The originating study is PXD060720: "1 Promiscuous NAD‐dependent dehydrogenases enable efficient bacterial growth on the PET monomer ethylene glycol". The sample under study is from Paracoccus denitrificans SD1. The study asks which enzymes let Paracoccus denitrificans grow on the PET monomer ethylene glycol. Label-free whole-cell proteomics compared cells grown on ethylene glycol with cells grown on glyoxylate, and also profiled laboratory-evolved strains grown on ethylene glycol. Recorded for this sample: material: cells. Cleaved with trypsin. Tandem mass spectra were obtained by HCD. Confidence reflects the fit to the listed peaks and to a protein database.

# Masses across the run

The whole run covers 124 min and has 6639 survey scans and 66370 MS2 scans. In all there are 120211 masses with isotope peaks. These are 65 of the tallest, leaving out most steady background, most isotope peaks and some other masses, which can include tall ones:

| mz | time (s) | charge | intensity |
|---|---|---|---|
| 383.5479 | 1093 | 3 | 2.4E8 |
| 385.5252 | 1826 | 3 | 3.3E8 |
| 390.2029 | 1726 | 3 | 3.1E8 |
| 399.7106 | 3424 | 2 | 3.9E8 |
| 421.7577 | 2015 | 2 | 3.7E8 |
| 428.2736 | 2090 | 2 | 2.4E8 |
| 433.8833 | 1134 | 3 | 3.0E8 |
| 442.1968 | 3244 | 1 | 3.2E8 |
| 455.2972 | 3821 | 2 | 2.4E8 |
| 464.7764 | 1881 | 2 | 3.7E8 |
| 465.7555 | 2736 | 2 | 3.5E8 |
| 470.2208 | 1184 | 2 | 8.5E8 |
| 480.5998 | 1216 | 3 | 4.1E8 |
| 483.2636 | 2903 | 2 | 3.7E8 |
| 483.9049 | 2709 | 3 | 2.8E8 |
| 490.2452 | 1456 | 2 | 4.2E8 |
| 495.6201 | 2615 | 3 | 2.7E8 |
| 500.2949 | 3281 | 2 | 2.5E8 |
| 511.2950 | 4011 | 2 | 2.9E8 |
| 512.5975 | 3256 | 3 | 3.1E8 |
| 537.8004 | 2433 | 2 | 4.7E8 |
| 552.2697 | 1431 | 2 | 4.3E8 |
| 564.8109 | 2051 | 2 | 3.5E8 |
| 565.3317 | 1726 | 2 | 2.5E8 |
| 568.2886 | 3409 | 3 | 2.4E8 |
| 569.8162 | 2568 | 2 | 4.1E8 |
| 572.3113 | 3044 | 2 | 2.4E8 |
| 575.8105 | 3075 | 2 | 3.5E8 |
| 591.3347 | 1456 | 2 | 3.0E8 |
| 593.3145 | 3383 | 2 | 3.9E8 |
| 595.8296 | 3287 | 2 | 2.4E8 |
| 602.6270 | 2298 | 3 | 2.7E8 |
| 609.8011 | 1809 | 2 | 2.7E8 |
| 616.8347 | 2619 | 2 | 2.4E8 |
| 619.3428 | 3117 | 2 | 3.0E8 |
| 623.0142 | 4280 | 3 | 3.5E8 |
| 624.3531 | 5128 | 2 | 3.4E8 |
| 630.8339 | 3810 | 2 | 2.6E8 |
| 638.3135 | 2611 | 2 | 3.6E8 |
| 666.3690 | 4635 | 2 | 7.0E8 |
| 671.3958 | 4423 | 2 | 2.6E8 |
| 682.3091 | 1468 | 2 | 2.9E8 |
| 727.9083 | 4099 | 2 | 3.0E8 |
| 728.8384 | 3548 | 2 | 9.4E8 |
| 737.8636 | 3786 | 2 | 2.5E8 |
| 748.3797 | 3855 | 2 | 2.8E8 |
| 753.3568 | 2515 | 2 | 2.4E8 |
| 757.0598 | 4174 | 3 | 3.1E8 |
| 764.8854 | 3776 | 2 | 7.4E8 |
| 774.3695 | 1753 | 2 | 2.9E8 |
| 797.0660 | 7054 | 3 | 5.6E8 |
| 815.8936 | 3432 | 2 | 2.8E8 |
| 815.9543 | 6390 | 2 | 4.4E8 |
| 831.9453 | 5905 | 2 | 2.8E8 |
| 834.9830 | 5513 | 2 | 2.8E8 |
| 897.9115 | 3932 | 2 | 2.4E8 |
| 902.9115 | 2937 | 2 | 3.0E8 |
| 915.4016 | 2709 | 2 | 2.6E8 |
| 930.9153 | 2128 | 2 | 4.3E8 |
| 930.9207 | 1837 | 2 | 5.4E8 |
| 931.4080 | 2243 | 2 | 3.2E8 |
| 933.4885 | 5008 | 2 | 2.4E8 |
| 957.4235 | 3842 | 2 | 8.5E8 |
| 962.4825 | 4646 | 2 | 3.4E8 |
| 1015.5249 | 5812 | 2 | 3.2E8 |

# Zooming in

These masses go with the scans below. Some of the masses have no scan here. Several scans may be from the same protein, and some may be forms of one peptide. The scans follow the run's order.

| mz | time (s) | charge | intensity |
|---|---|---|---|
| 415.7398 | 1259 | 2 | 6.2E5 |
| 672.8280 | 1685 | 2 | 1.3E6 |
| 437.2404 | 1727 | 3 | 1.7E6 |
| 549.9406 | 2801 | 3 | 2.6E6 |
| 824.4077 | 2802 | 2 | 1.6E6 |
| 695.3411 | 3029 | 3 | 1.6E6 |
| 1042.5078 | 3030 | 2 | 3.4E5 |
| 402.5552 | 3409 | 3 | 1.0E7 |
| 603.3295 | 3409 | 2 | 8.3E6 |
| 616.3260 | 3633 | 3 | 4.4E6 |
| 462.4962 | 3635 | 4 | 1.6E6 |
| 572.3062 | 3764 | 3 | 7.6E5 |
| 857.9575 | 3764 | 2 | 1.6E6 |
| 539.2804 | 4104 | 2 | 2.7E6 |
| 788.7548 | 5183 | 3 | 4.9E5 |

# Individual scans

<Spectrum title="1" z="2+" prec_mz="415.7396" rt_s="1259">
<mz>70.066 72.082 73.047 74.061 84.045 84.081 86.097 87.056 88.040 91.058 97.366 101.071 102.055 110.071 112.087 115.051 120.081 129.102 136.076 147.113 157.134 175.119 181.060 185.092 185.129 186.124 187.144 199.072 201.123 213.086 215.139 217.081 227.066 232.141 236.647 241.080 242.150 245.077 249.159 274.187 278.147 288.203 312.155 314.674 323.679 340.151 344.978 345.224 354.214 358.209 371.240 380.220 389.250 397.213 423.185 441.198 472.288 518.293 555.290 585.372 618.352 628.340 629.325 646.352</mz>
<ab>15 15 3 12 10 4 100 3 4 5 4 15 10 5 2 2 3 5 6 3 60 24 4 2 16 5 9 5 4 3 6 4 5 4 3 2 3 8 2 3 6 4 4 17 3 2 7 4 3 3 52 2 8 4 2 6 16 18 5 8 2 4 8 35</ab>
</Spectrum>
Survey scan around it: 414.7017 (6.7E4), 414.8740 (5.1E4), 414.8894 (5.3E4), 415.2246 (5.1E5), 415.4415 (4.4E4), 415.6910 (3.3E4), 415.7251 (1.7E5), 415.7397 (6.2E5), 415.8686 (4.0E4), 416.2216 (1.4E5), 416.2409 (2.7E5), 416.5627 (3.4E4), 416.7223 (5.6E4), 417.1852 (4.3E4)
Match: ALQETLR
Match probability: 99%
Close rivals: none in contention
Explained peaks:
74.061 → T immonium
84.045 → E-H2O immonium
86.097 → L/I immonium
101.071 → Q immonium
102.055 → E immonium
112.087 → R-NH3 immonium
157.134 → a_2
175.119 → y_1
185.129 → b_2
187.144 → int. TL-CO
215.139 → int. TL
242.150 → int. LQ
288.203 → y_2
314.674 → y_5-H2O++
323.679 → y_5++
371.240 → y_3-H2O
380.220 → y_6++
389.250 → y_3
518.293 → y_4
628.340 → y_5-H2O
629.325 → y_5-NH3
646.352 → y_5

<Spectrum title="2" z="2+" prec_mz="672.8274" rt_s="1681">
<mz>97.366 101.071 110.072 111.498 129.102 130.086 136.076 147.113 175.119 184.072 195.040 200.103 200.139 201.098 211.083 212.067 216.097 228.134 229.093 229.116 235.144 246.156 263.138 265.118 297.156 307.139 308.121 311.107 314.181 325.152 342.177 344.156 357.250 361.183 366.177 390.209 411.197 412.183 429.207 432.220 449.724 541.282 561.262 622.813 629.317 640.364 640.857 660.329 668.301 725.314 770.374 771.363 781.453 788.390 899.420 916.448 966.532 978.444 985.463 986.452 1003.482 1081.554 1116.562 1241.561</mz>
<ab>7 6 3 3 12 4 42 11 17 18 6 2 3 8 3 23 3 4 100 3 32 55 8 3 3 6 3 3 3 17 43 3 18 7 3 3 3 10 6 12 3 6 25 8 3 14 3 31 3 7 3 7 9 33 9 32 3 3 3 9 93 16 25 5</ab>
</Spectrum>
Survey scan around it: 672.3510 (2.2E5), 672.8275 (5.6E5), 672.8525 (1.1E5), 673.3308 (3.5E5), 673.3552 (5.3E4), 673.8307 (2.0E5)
Match: NNLSQQVEADAR
Match probability: 99%
Close rivals: none in contention
Explained peaks:
101.071 → Q immonium
175.119 → y_1
200.139 → int. NL-CO
201.098 → a_2
211.083 → b_2-H2O
212.067 → b_2-NH3
216.097 → int. SQ
228.134 → int. NL
229.093 → b_2
229.116 → int. VE
246.156 → y_2
314.181 → a_3
325.152 → b_3-NH3
342.177 → b_3
344.156 → y_3-NH3
361.183 → y_3
411.197 → b_4-H2O
412.183 → b_4-NH3
429.207 → b_4
432.220 → y_4
449.724 → y_8-H2O++
561.262 → y_5
660.329 → y_6
668.301 → b_6-NH3
770.374 → y_7-H2O
771.363 → y_7-NH3
788.390 → y_7
899.420 → y_8-NH3
916.448 → y_8
985.463 → y_9-H2O
986.452 → y_9-NH3
1003.482 → y_9
1116.562 → y_10

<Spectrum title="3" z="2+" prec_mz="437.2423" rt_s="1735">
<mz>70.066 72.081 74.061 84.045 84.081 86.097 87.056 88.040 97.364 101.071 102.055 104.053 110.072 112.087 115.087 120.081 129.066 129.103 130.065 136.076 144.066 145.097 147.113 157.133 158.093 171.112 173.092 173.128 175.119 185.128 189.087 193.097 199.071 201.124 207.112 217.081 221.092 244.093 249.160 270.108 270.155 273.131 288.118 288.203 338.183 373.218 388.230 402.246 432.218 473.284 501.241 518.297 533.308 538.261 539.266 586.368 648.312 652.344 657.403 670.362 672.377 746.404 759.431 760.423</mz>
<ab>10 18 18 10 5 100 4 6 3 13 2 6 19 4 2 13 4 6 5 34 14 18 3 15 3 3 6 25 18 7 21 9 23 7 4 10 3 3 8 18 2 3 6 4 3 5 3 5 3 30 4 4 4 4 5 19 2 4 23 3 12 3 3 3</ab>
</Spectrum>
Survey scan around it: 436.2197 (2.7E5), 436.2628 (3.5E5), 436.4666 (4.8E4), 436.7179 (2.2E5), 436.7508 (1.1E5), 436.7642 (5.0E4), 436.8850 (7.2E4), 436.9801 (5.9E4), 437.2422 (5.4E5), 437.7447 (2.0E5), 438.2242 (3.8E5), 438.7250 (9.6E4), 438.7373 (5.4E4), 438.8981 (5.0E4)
Match: DTAIANLR
Match probability: 99%
Close rivals: none in contention
Explained peaks:
74.061 → T immonium
86.097 → L/I immonium
87.056 → N immonium
88.040 → a_1
112.087 → R-NH3 immonium
145.097 → int. TA-CO
157.133 → int. AI-CO
158.093 → y_1-NH3
173.092 → int. TA
175.119 → y_1
185.128 → int. AI
189.087 → a_2
199.071 → b_2-H2O
217.081 → b_2
270.108 → b_3-H2O
288.118 → b_3
288.203 → y_2
402.246 → y_3
473.284 → y_4
586.368 → y_5
657.403 → y_6

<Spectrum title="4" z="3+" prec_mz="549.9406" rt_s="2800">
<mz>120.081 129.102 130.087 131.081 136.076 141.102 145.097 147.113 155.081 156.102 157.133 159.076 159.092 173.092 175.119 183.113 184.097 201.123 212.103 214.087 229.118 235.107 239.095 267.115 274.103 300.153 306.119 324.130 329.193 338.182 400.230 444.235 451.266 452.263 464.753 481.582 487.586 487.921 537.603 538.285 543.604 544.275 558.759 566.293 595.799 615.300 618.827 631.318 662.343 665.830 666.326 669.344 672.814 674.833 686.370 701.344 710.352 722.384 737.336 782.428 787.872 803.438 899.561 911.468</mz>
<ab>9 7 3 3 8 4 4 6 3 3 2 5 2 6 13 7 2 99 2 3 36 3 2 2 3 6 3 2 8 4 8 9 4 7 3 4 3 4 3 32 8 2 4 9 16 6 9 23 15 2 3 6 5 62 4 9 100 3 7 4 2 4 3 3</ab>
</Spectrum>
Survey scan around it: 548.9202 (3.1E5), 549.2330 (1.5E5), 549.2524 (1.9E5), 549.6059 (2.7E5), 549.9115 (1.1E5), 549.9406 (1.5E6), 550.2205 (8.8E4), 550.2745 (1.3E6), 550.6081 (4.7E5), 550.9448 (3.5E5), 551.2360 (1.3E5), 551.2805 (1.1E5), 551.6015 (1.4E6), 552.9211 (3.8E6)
Match: DLASADFELSNRPGR
Match probability: 99%
Close rivals: none in contention
Explained peaks:
120.081 → F immonium
131.081 → int. AS-CO
155.081 → int. PG
159.076 → int. AS
175.119 → y_1
201.123 → a_2
229.118 → b_2
274.103 → int. SAD
300.153 → b_3
329.193 → y_3
400.230 → y_7++
464.753 → y_8++
538.285 → y_9++
595.799 → y_10++
631.318 → y_11++
665.830 → y_12-H2O++
666.326 → y_12-NH3++
669.344 → y_6-NH3
674.833 → y_12++
686.370 → y_6
701.344 → y_13-H2O++
710.352 → y_13++
782.428 → y_7-NH3
911.468 → y_8-NH3

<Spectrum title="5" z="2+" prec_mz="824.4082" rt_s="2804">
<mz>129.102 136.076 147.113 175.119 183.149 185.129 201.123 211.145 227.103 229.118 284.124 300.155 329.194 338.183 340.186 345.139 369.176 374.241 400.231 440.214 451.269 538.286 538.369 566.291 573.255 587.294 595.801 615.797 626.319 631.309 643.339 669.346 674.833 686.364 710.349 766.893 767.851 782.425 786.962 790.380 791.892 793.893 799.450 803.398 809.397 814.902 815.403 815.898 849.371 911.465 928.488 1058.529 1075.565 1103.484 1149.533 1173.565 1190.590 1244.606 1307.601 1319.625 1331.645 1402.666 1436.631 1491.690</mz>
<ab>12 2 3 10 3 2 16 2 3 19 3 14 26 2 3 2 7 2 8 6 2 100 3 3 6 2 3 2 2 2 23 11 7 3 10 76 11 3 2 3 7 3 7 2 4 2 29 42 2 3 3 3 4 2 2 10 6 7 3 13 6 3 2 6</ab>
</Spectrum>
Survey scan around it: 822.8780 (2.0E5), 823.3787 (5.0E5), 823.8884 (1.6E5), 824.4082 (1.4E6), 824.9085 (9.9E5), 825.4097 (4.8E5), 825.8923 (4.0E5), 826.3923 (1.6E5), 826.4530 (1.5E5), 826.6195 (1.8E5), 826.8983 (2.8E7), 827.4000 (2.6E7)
The same neutral mass as scan 4, in a different charge state and at about the same time. Recurring here: that scan's y_3, y_6, y_7++, y_9++, y_10++, y_11++, y_12++ and y_13++.
Match: DLASADFELSNRPGR
Match probability: 99%
Close rivals: none in contention
Explained peaks:
175.119 → y_1
185.129 → int. LA
201.123 → a_2
229.118 → b_2
300.155 → b_3
329.194 → y_3
345.139 → int. ASAD
369.176 → b_4-H2O
400.231 → y_7++
440.214 → b_5-H2O
538.286 → y_9++
573.255 → b_6
587.294 → y_10-NH3++
595.801 → y_10++
631.309 → y_11++
669.346 → y_6-NH3
674.833 → y_12++
686.364 → y_6
710.349 → y_13++
766.893 → y_14++
782.425 → y_7-NH3
799.450 → y_7
815.403 → precursor-H2O++
815.898 → precursor-NH3++
849.371 → b_8
911.465 → y_8-NH3
928.488 → y_8
1058.529 → y_9-NH3
1075.565 → y_9
1173.565 → y_10-NH3
1190.590 → y_10
1244.606 → y_11-NH3
1319.625 → b_12
1331.645 → y_12-NH3
1402.666 → y_13-NH3

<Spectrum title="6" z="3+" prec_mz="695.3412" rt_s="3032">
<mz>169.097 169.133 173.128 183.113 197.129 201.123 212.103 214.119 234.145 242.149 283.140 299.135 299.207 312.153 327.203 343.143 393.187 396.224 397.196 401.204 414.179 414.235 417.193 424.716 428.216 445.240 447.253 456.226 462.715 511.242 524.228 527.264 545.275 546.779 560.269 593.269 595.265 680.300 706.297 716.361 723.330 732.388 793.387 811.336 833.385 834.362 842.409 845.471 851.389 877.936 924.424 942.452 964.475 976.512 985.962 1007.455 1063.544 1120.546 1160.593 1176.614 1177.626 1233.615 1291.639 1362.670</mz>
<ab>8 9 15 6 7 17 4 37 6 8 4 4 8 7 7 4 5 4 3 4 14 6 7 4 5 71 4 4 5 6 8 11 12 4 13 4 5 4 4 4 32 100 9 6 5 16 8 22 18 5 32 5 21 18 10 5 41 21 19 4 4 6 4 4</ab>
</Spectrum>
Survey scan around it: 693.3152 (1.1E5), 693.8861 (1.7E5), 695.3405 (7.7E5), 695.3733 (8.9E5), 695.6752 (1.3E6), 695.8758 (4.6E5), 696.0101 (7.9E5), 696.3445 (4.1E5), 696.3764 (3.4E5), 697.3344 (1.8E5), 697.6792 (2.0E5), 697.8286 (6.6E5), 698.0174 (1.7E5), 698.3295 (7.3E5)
Match: LSEAPSHAMPVLQYDPNSK
Match probability: 99%
Close rivals: none in contention
Explained peaks:
169.097 → int. AP
169.133 → int. PV-CO
173.128 → a_2
183.113 → b_2-H2O
197.129 → int. PV
201.123 → b_2
212.103 → int. PN
214.119 → y_4-H2O++
234.145 → y_2
242.149 → int. LQ
299.135 → int. PNS
312.153 → b_3-H2O
393.187 → int. APSH
397.196 → b_8++
401.204 → b_4
417.193 → y_7-H2O++
428.216 → y_4-NH3
445.240 → y_4
462.715 → b_9++
511.242 → b_10++
524.228 → int. PSHAM
560.269 → y_5
706.297 → y_6-NH3
716.361 → int. PVLQYD
723.330 → y_6
793.387 → b_8
833.385 → y_7-H2O
834.362 → y_7-NH3
842.409 → y_15++
851.389 → y_7
877.936 → y_16++
924.424 → b_9
942.452 → y_17++
964.475 → y_8
985.962 → y_18++
1063.544 → y_9
1120.546 → b_11
1160.593 → y_10
1291.639 → y_11
1362.670 → y_12
Likely co-fragmented peptide: AAALSMIPTSTGAAK (2+), giving b_4 327.203, b_5 414.235, y_5 447.253, b_6 545.275, y_8 732.388, y_9 845.471, y_10 976.512

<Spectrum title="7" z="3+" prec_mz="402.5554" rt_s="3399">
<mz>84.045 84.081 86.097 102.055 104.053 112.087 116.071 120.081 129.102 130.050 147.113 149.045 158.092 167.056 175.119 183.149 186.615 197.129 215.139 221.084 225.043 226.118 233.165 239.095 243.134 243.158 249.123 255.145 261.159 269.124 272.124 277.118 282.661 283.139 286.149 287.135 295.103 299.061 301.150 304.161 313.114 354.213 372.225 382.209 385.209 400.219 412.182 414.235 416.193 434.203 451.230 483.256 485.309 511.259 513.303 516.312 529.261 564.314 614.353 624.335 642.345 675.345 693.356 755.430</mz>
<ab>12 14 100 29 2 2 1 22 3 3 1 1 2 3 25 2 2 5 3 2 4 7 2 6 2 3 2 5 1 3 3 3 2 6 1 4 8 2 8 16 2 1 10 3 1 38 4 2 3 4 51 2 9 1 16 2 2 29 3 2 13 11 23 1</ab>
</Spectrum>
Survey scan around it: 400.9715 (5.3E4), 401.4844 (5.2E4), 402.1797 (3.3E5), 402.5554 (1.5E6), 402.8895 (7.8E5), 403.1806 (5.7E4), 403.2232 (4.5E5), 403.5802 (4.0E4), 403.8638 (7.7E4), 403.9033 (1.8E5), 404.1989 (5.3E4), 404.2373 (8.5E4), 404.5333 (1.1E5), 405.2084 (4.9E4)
Match: KGDVIEIFER
Match probability: 99%
Close rivals: none in contention
Explained peaks:
84.045 → E-H2O immonium
84.081 → K-NH3 immonium
86.097 → L/I immonium
102.055 → E immonium
112.087 → R-NH3 immonium
120.081 → F immonium
158.092 → y_1-NH3
175.119 → y_1
215.139 → int. IE-CO
226.118 → y_3++
233.165 → int. IF-CO
243.134 → int. IE
249.123 → int. FE-CO
261.159 → int. IF
272.124 → int. GDV
277.118 → int. FE
282.661 → y_4++
283.139 → b_3-H2O
286.149 → y_2-H2O
287.135 → y_2-NH3
301.150 → b_3
304.161 → y_2
372.225 → a_4
382.209 → b_4-H2O
385.209 → int. GDVI
400.219 → b_4
434.203 → y_3-NH3
451.230 → y_3
485.309 → a_5
513.303 → b_5
564.314 → y_4
614.353 → a_6
624.335 → b_6-H2O
642.345 → b_6
675.345 → y_5-H2O
693.356 → y_5
755.430 → b_7

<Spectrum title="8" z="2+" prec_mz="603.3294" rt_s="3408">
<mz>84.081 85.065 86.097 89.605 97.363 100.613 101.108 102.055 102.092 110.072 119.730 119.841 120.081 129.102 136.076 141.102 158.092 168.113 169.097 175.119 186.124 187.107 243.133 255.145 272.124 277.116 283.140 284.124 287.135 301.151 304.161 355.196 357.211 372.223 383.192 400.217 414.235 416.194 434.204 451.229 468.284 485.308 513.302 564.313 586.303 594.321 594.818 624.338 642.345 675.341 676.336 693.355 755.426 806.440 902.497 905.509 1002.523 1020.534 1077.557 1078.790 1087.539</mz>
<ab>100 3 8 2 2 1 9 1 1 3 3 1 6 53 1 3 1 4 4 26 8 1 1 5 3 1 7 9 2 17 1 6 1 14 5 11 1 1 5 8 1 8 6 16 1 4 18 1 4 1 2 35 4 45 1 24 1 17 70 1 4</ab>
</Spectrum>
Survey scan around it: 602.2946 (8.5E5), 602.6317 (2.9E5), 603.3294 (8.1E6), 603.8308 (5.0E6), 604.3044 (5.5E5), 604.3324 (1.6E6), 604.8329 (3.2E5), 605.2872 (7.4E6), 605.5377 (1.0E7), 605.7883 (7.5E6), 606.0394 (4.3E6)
Same neutral mass as scan 7, in a different charge state and at about the same time. Shared peaks include that scan's b_5, b_6, b_7, y_1, y_2, y_3, y_4 and y_5.
Match: KGDVIEIFER
Match probability: 99%
Close rivals: none in contention
Explained peaks:
84.081 → K-NH3 immonium
86.097 → L/I immonium
101.108 → a_1
102.055 → E immonium
120.081 → F immonium
158.092 → y_1-NH3
168.113 → b_2-H2O
169.097 → b_2-NH3
175.119 → y_1
186.124 → b_2
243.133 → int. IE
272.124 → int. GDV
277.116 → int. FE
283.140 → b_3-H2O
284.124 → b_3-NH3
287.135 → y_2-NH3
301.151 → b_3
304.161 → y_2
372.223 → a_4
383.192 → b_4-NH3
400.217 → b_4
434.204 → y_3-NH3
451.229 → y_3
485.308 → a_5
513.302 → b_5
564.313 → y_4
594.321 → precursor-H2O++
594.818 → precursor-NH3++
624.338 → b_6-H2O
642.345 → b_6
675.341 → y_5-H2O
693.355 → y_5
755.426 → b_7
806.440 → y_6
902.497 → b_8
905.509 → y_7
1002.523 → y_8-H2O
1020.534 → y_8
1077.557 → y_9

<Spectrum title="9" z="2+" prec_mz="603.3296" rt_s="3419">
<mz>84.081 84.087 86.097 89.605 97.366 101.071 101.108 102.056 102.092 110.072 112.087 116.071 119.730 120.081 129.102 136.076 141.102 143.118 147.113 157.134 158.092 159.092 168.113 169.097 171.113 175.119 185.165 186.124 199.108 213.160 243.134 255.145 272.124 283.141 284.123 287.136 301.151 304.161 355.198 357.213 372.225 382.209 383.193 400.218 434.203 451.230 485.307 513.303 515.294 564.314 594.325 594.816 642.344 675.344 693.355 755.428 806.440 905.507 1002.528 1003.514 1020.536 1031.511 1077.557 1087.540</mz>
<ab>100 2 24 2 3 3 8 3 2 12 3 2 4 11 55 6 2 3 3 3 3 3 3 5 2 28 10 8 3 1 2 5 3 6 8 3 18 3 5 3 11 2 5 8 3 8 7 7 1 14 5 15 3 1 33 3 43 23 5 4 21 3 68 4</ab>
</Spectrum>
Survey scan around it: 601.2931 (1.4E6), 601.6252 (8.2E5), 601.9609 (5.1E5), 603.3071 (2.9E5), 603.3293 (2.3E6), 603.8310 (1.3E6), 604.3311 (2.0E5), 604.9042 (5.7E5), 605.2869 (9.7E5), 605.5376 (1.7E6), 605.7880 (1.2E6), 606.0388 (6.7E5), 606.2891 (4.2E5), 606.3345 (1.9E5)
The same neutral mass as scan 7, at another charge and at about the same time. Shared peaks include scan 7's b_5, b_6, b_7, y_1, y_2, y_3, y_4 and y_5.
Match: KGDVIEIFER
Match probability: 99%
Close rivals: none in contention
Explained peaks:
84.081 → K-NH3 immonium
86.097 → L/I immonium
101.108 → a_1
102.056 → E immonium
112.087 → R-NH3 immonium
120.081 → F immonium
158.092 → y_1-NH3
168.113 → b_2-H2O
169.097 → b_2-NH3
175.119 → y_1
185.165 → int. VI-CO
186.124 → b_2
213.160 → int. VI
243.134 → int. IE
272.124 → int. GDV
283.141 → b_3-H2O
284.123 → b_3-NH3
287.136 → y_2-NH3
301.151 → b_3
304.161 → y_2
372.225 → a_4
382.209 → b_4-H2O
383.193 → b_4-NH3
400.218 → b_4
434.203 → y_3-NH3
451.230 → y_3
485.307 → a_5
513.303 → b_5
564.314 → y_4
594.325 → precursor-H2O++
594.816 → precursor-NH3++
642.344 → b_6
675.344 → y_5-H2O
693.355 → y_5
755.428 → b_7
806.440 → y_6
905.507 → y_7
1002.528 → y_8-H2O
1003.514 → y_8-NH3
1020.536 → y_8
1077.557 → y_9

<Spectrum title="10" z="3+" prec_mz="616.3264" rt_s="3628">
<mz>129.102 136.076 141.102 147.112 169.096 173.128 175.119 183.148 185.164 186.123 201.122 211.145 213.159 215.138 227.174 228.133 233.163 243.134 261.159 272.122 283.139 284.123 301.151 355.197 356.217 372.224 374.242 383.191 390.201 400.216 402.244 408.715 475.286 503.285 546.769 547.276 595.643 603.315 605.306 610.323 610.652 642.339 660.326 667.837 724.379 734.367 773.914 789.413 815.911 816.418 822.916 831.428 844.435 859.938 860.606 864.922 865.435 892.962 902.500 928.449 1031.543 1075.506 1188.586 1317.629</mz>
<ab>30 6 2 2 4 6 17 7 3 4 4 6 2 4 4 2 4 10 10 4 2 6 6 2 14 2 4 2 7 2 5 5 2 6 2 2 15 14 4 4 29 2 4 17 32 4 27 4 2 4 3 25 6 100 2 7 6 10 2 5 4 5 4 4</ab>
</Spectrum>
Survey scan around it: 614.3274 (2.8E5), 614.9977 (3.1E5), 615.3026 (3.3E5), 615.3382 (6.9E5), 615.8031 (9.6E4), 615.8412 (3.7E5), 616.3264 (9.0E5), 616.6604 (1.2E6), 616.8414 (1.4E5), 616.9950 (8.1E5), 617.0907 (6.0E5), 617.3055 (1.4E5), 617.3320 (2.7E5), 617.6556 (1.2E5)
Compared with scan 9, this peptide measures about 641.31 Da heavier. The peaks in common include that scan's b_2, b_3, b_4, b_6 and y_1.
Match: KGDVIEIFEREEVQR
Match probability: 99%
Close rivals: none in contention
Explained peaks:
169.096 → b_2-NH3
175.119 → y_1
185.164 → int. VI-CO
186.123 → b_2
213.159 → int. VI
215.138 → int. IE-CO
228.133 → int. VQ
233.163 → int. IF-CO
243.134 → int. IE
261.159 → int. IF
272.122 → int. GDV
283.139 → b_3-H2O
284.123 → b_3-NH3
301.151 → b_3
356.217 → int. IEI
372.224 → a_4
383.191 → b_4-NH3
390.201 → int. EIF
400.216 → b_4
402.244 → y_3
408.715 → y_6++
503.285 → int. IEIF
546.769 → y_8++
547.276 → y_8++ 13C
603.315 → y_9++
610.323 → precursor-H2O+++
610.652 → precursor-NH3+++
642.339 → b_6
660.326 → y_5
667.837 → y_10++
724.379 → y_11++
773.914 → y_12++
816.418 → y_6
822.916 → y_13-NH3++
831.428 → y_13++
859.938 → y_14++
902.500 → b_8
928.449 → y_7-NH3
1031.543 → b_9
1075.506 → y_8-NH3
1188.586 → y_9-NH3
1317.629 → y_10-NH3

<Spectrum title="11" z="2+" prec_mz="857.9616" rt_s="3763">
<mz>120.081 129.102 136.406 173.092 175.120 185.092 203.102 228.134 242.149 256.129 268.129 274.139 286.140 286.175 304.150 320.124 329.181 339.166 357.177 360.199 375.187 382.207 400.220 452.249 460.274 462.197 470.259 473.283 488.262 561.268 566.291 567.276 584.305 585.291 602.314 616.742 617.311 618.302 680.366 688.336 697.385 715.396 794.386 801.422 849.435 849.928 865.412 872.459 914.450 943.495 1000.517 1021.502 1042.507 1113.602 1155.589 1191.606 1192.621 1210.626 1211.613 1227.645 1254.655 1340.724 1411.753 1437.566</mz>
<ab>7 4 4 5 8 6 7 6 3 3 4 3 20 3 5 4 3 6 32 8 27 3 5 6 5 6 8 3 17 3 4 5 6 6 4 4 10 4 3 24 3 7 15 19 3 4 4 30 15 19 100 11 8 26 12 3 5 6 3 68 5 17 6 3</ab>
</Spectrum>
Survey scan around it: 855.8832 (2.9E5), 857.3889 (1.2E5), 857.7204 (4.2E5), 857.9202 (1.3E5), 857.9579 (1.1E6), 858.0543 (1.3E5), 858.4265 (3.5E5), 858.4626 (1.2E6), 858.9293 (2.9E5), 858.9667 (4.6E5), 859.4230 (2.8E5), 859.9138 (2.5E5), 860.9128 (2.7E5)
Match: TTTAINLGAALAEQGQR
Match probability: 90%
Close rivals: none in contention
Explained peaks:
173.092 → int. TA
175.120 → y_1
185.092 → b_2-H2O
203.102 → b_2
228.134 → int. IN
242.149 → int. LGA
256.129 → int. TTA-H2O
274.139 → int. TTA
286.140 → b_3-H2O
286.175 → int. TAI
304.150 → b_3
357.177 → b_4-H2O
360.199 → y_3
375.187 → b_4
400.220 → int. TAIN
470.259 → b_5-H2O
584.305 → b_6-H2O
585.291 → b_6-NH3
602.314 → b_6
688.336 → y_6
697.385 → b_7-H2O
715.396 → b_7
801.422 → y_7
849.435 → precursor-NH3++
872.459 → y_8
943.495 → y_9
1000.517 → y_10
1113.602 → y_11
1210.626 → b_13-NH3
1227.645 → b_13
1340.724 → y_13
1411.753 → y_14

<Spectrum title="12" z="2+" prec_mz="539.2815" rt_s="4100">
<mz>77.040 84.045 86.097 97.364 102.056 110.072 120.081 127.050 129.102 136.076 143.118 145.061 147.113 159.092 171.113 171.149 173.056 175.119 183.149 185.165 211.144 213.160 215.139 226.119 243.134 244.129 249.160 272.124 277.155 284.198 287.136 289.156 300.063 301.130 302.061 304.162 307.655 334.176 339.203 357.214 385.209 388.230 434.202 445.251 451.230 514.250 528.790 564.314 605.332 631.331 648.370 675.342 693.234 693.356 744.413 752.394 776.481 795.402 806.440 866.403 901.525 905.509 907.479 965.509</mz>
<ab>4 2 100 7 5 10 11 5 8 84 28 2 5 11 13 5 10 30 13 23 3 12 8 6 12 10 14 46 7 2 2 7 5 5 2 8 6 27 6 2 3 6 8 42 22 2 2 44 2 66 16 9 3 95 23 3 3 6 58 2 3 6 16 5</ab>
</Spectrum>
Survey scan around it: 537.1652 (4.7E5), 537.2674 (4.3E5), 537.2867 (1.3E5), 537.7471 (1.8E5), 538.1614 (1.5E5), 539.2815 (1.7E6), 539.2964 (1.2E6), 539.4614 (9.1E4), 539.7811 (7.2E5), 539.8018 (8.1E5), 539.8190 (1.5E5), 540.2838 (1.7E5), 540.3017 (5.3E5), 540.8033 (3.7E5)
Against scan 8, the neutral mass is about 128.10 Da lighter. The peaks in common include that scan's y_1, y_2, y_3, y_4, y_5, y_6 and y_7. Moved by the same mass: that scan's b_3 to 173.056 (b_2 here), b_4 to 272.124 (b_3 here), b_5 to 385.209 (b_4 here), b_6 to 514.250 (b_5 here).
Match: GDVIEIFER
Match probability: 99%
Close rivals: none in contention
Explained peaks:
84.045 → E-H2O immonium
86.097 → L/I immonium
102.056 → E immonium
120.081 → F immonium
145.061 → a_2
173.056 → b_2
175.119 → y_1
185.165 → int. VI-CO
213.160 → int. VI
215.139 → int. IE-CO
243.134 → int. IE
244.129 → a_3
272.124 → b_3
287.136 → y_2-NH3
304.162 → y_2
357.214 → a_4
385.209 → b_4
434.202 → y_3-NH3
451.230 → y_3
514.250 → b_5
564.314 → y_4
675.342 → y_5-H2O
693.356 → y_5
806.440 → y_6
905.509 → y_7

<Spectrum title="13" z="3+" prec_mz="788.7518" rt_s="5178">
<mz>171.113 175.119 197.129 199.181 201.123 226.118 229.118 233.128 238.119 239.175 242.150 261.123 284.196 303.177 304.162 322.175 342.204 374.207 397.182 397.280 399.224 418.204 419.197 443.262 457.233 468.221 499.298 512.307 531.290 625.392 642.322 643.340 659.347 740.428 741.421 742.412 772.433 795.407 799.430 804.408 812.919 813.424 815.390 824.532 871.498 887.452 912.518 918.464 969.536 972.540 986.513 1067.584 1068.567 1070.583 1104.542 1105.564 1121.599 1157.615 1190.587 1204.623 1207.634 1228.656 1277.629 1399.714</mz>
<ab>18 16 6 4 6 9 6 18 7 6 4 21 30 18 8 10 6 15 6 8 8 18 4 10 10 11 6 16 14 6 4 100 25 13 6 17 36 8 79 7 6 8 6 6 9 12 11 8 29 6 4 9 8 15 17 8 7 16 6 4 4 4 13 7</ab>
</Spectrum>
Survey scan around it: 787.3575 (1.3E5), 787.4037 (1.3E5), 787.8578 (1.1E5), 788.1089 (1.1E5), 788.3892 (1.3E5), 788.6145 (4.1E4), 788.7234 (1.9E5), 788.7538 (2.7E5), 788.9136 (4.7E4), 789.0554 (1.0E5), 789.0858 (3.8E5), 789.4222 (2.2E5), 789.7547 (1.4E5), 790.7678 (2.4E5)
Match: VAIIDLDPQGNASTGLGVPLEER
Match probability: 99%
Close rivals: none in contention
Explained peaks:
171.113 → b_2
175.119 → y_1
197.129 → int. VP
201.123 → int. ID-CO
226.118 → int. PQ
229.118 → int. ID
284.196 → b_3
304.162 → y_2
322.175 → y_5++
342.204 → int. IID
397.182 → int. PQGN
397.280 → b_4
457.233 → int. IDLD
468.221 → int. PQGNA
512.307 → b_5
625.392 → b_6
643.340 → y_5
742.412 → y_6
799.430 → y_7
804.408 → y_16-NH3++
812.919 → y_16++
813.424 → y_16++ 13C
912.518 → y_8
918.464 → y_18-NH3++
969.536 → y_9
1070.583 → y_10
1157.615 → y_11
1207.634 → b_12
1228.656 → y_12
1277.629 → b_13-NH3
1399.714 → y_14

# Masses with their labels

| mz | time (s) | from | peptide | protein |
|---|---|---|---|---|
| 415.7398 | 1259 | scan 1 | ALQETLR | Chromosome partitioning protein ParA (A1AXX9) |
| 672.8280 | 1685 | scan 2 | NNLSQQVEADAR | Chromosome partitioning protein ParA (A1AXX9) |
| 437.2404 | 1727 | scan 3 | DTAIANLR | Chromosome partitioning protein ParA (A1AXX9) |
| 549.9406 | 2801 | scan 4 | DLASADFELSNRPGR | Chromosome partitioning protein ParA (A1AXX9) |
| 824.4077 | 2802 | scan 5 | DLASADFELSNRPGR | Chromosome partitioning protein ParA (A1AXX9) |
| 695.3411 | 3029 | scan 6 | LSEAPSHAMPVLQYDPNSK | Chromosome partitioning protein ParA (A1AXX9) |
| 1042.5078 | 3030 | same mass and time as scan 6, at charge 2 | LSEAPSHAMPVLQYDPNSK | Chromosome partitioning protein ParA (A1AXX9) |
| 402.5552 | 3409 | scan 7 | KGDVIEIFER | infB |
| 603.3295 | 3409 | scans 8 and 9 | KGDVIEIFER | infB |
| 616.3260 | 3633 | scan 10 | KGDVIEIFEREEVQR | infB |
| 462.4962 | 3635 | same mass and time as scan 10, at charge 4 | KGDVIEIFEREEVQR | infB |
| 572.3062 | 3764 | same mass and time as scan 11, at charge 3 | TTTAINLGAALAEQGQR | Chromosome partitioning protein ParA (A1AXX9) |
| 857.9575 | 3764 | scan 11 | TTTAINLGAALAEQGQR | Chromosome partitioning protein ParA (A1AXX9) |
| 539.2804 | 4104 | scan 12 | GDVIEIFER | infB |
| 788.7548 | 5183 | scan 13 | VAIIDLDPQGNASTGLGVPLEER | Chromosome partitioning protein ParA (A1AXX9) |

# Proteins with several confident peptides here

- Scans 1, 2, 3, 4, 5, 6, 11 and 13: 7 peptides of Chromosome partitioning protein ParA (Pden_0006, A1AXX9). These scans cover residues 19-58, 71-85, 92-106, 191-202 and 220-238 of its 258 residues.
- Scans 7, 8, 9, 10 and 12: 3 peptides of Translation initiation factor IF-2 (infB, A1B587). These scans cover residues 832-846 of its 848 residues.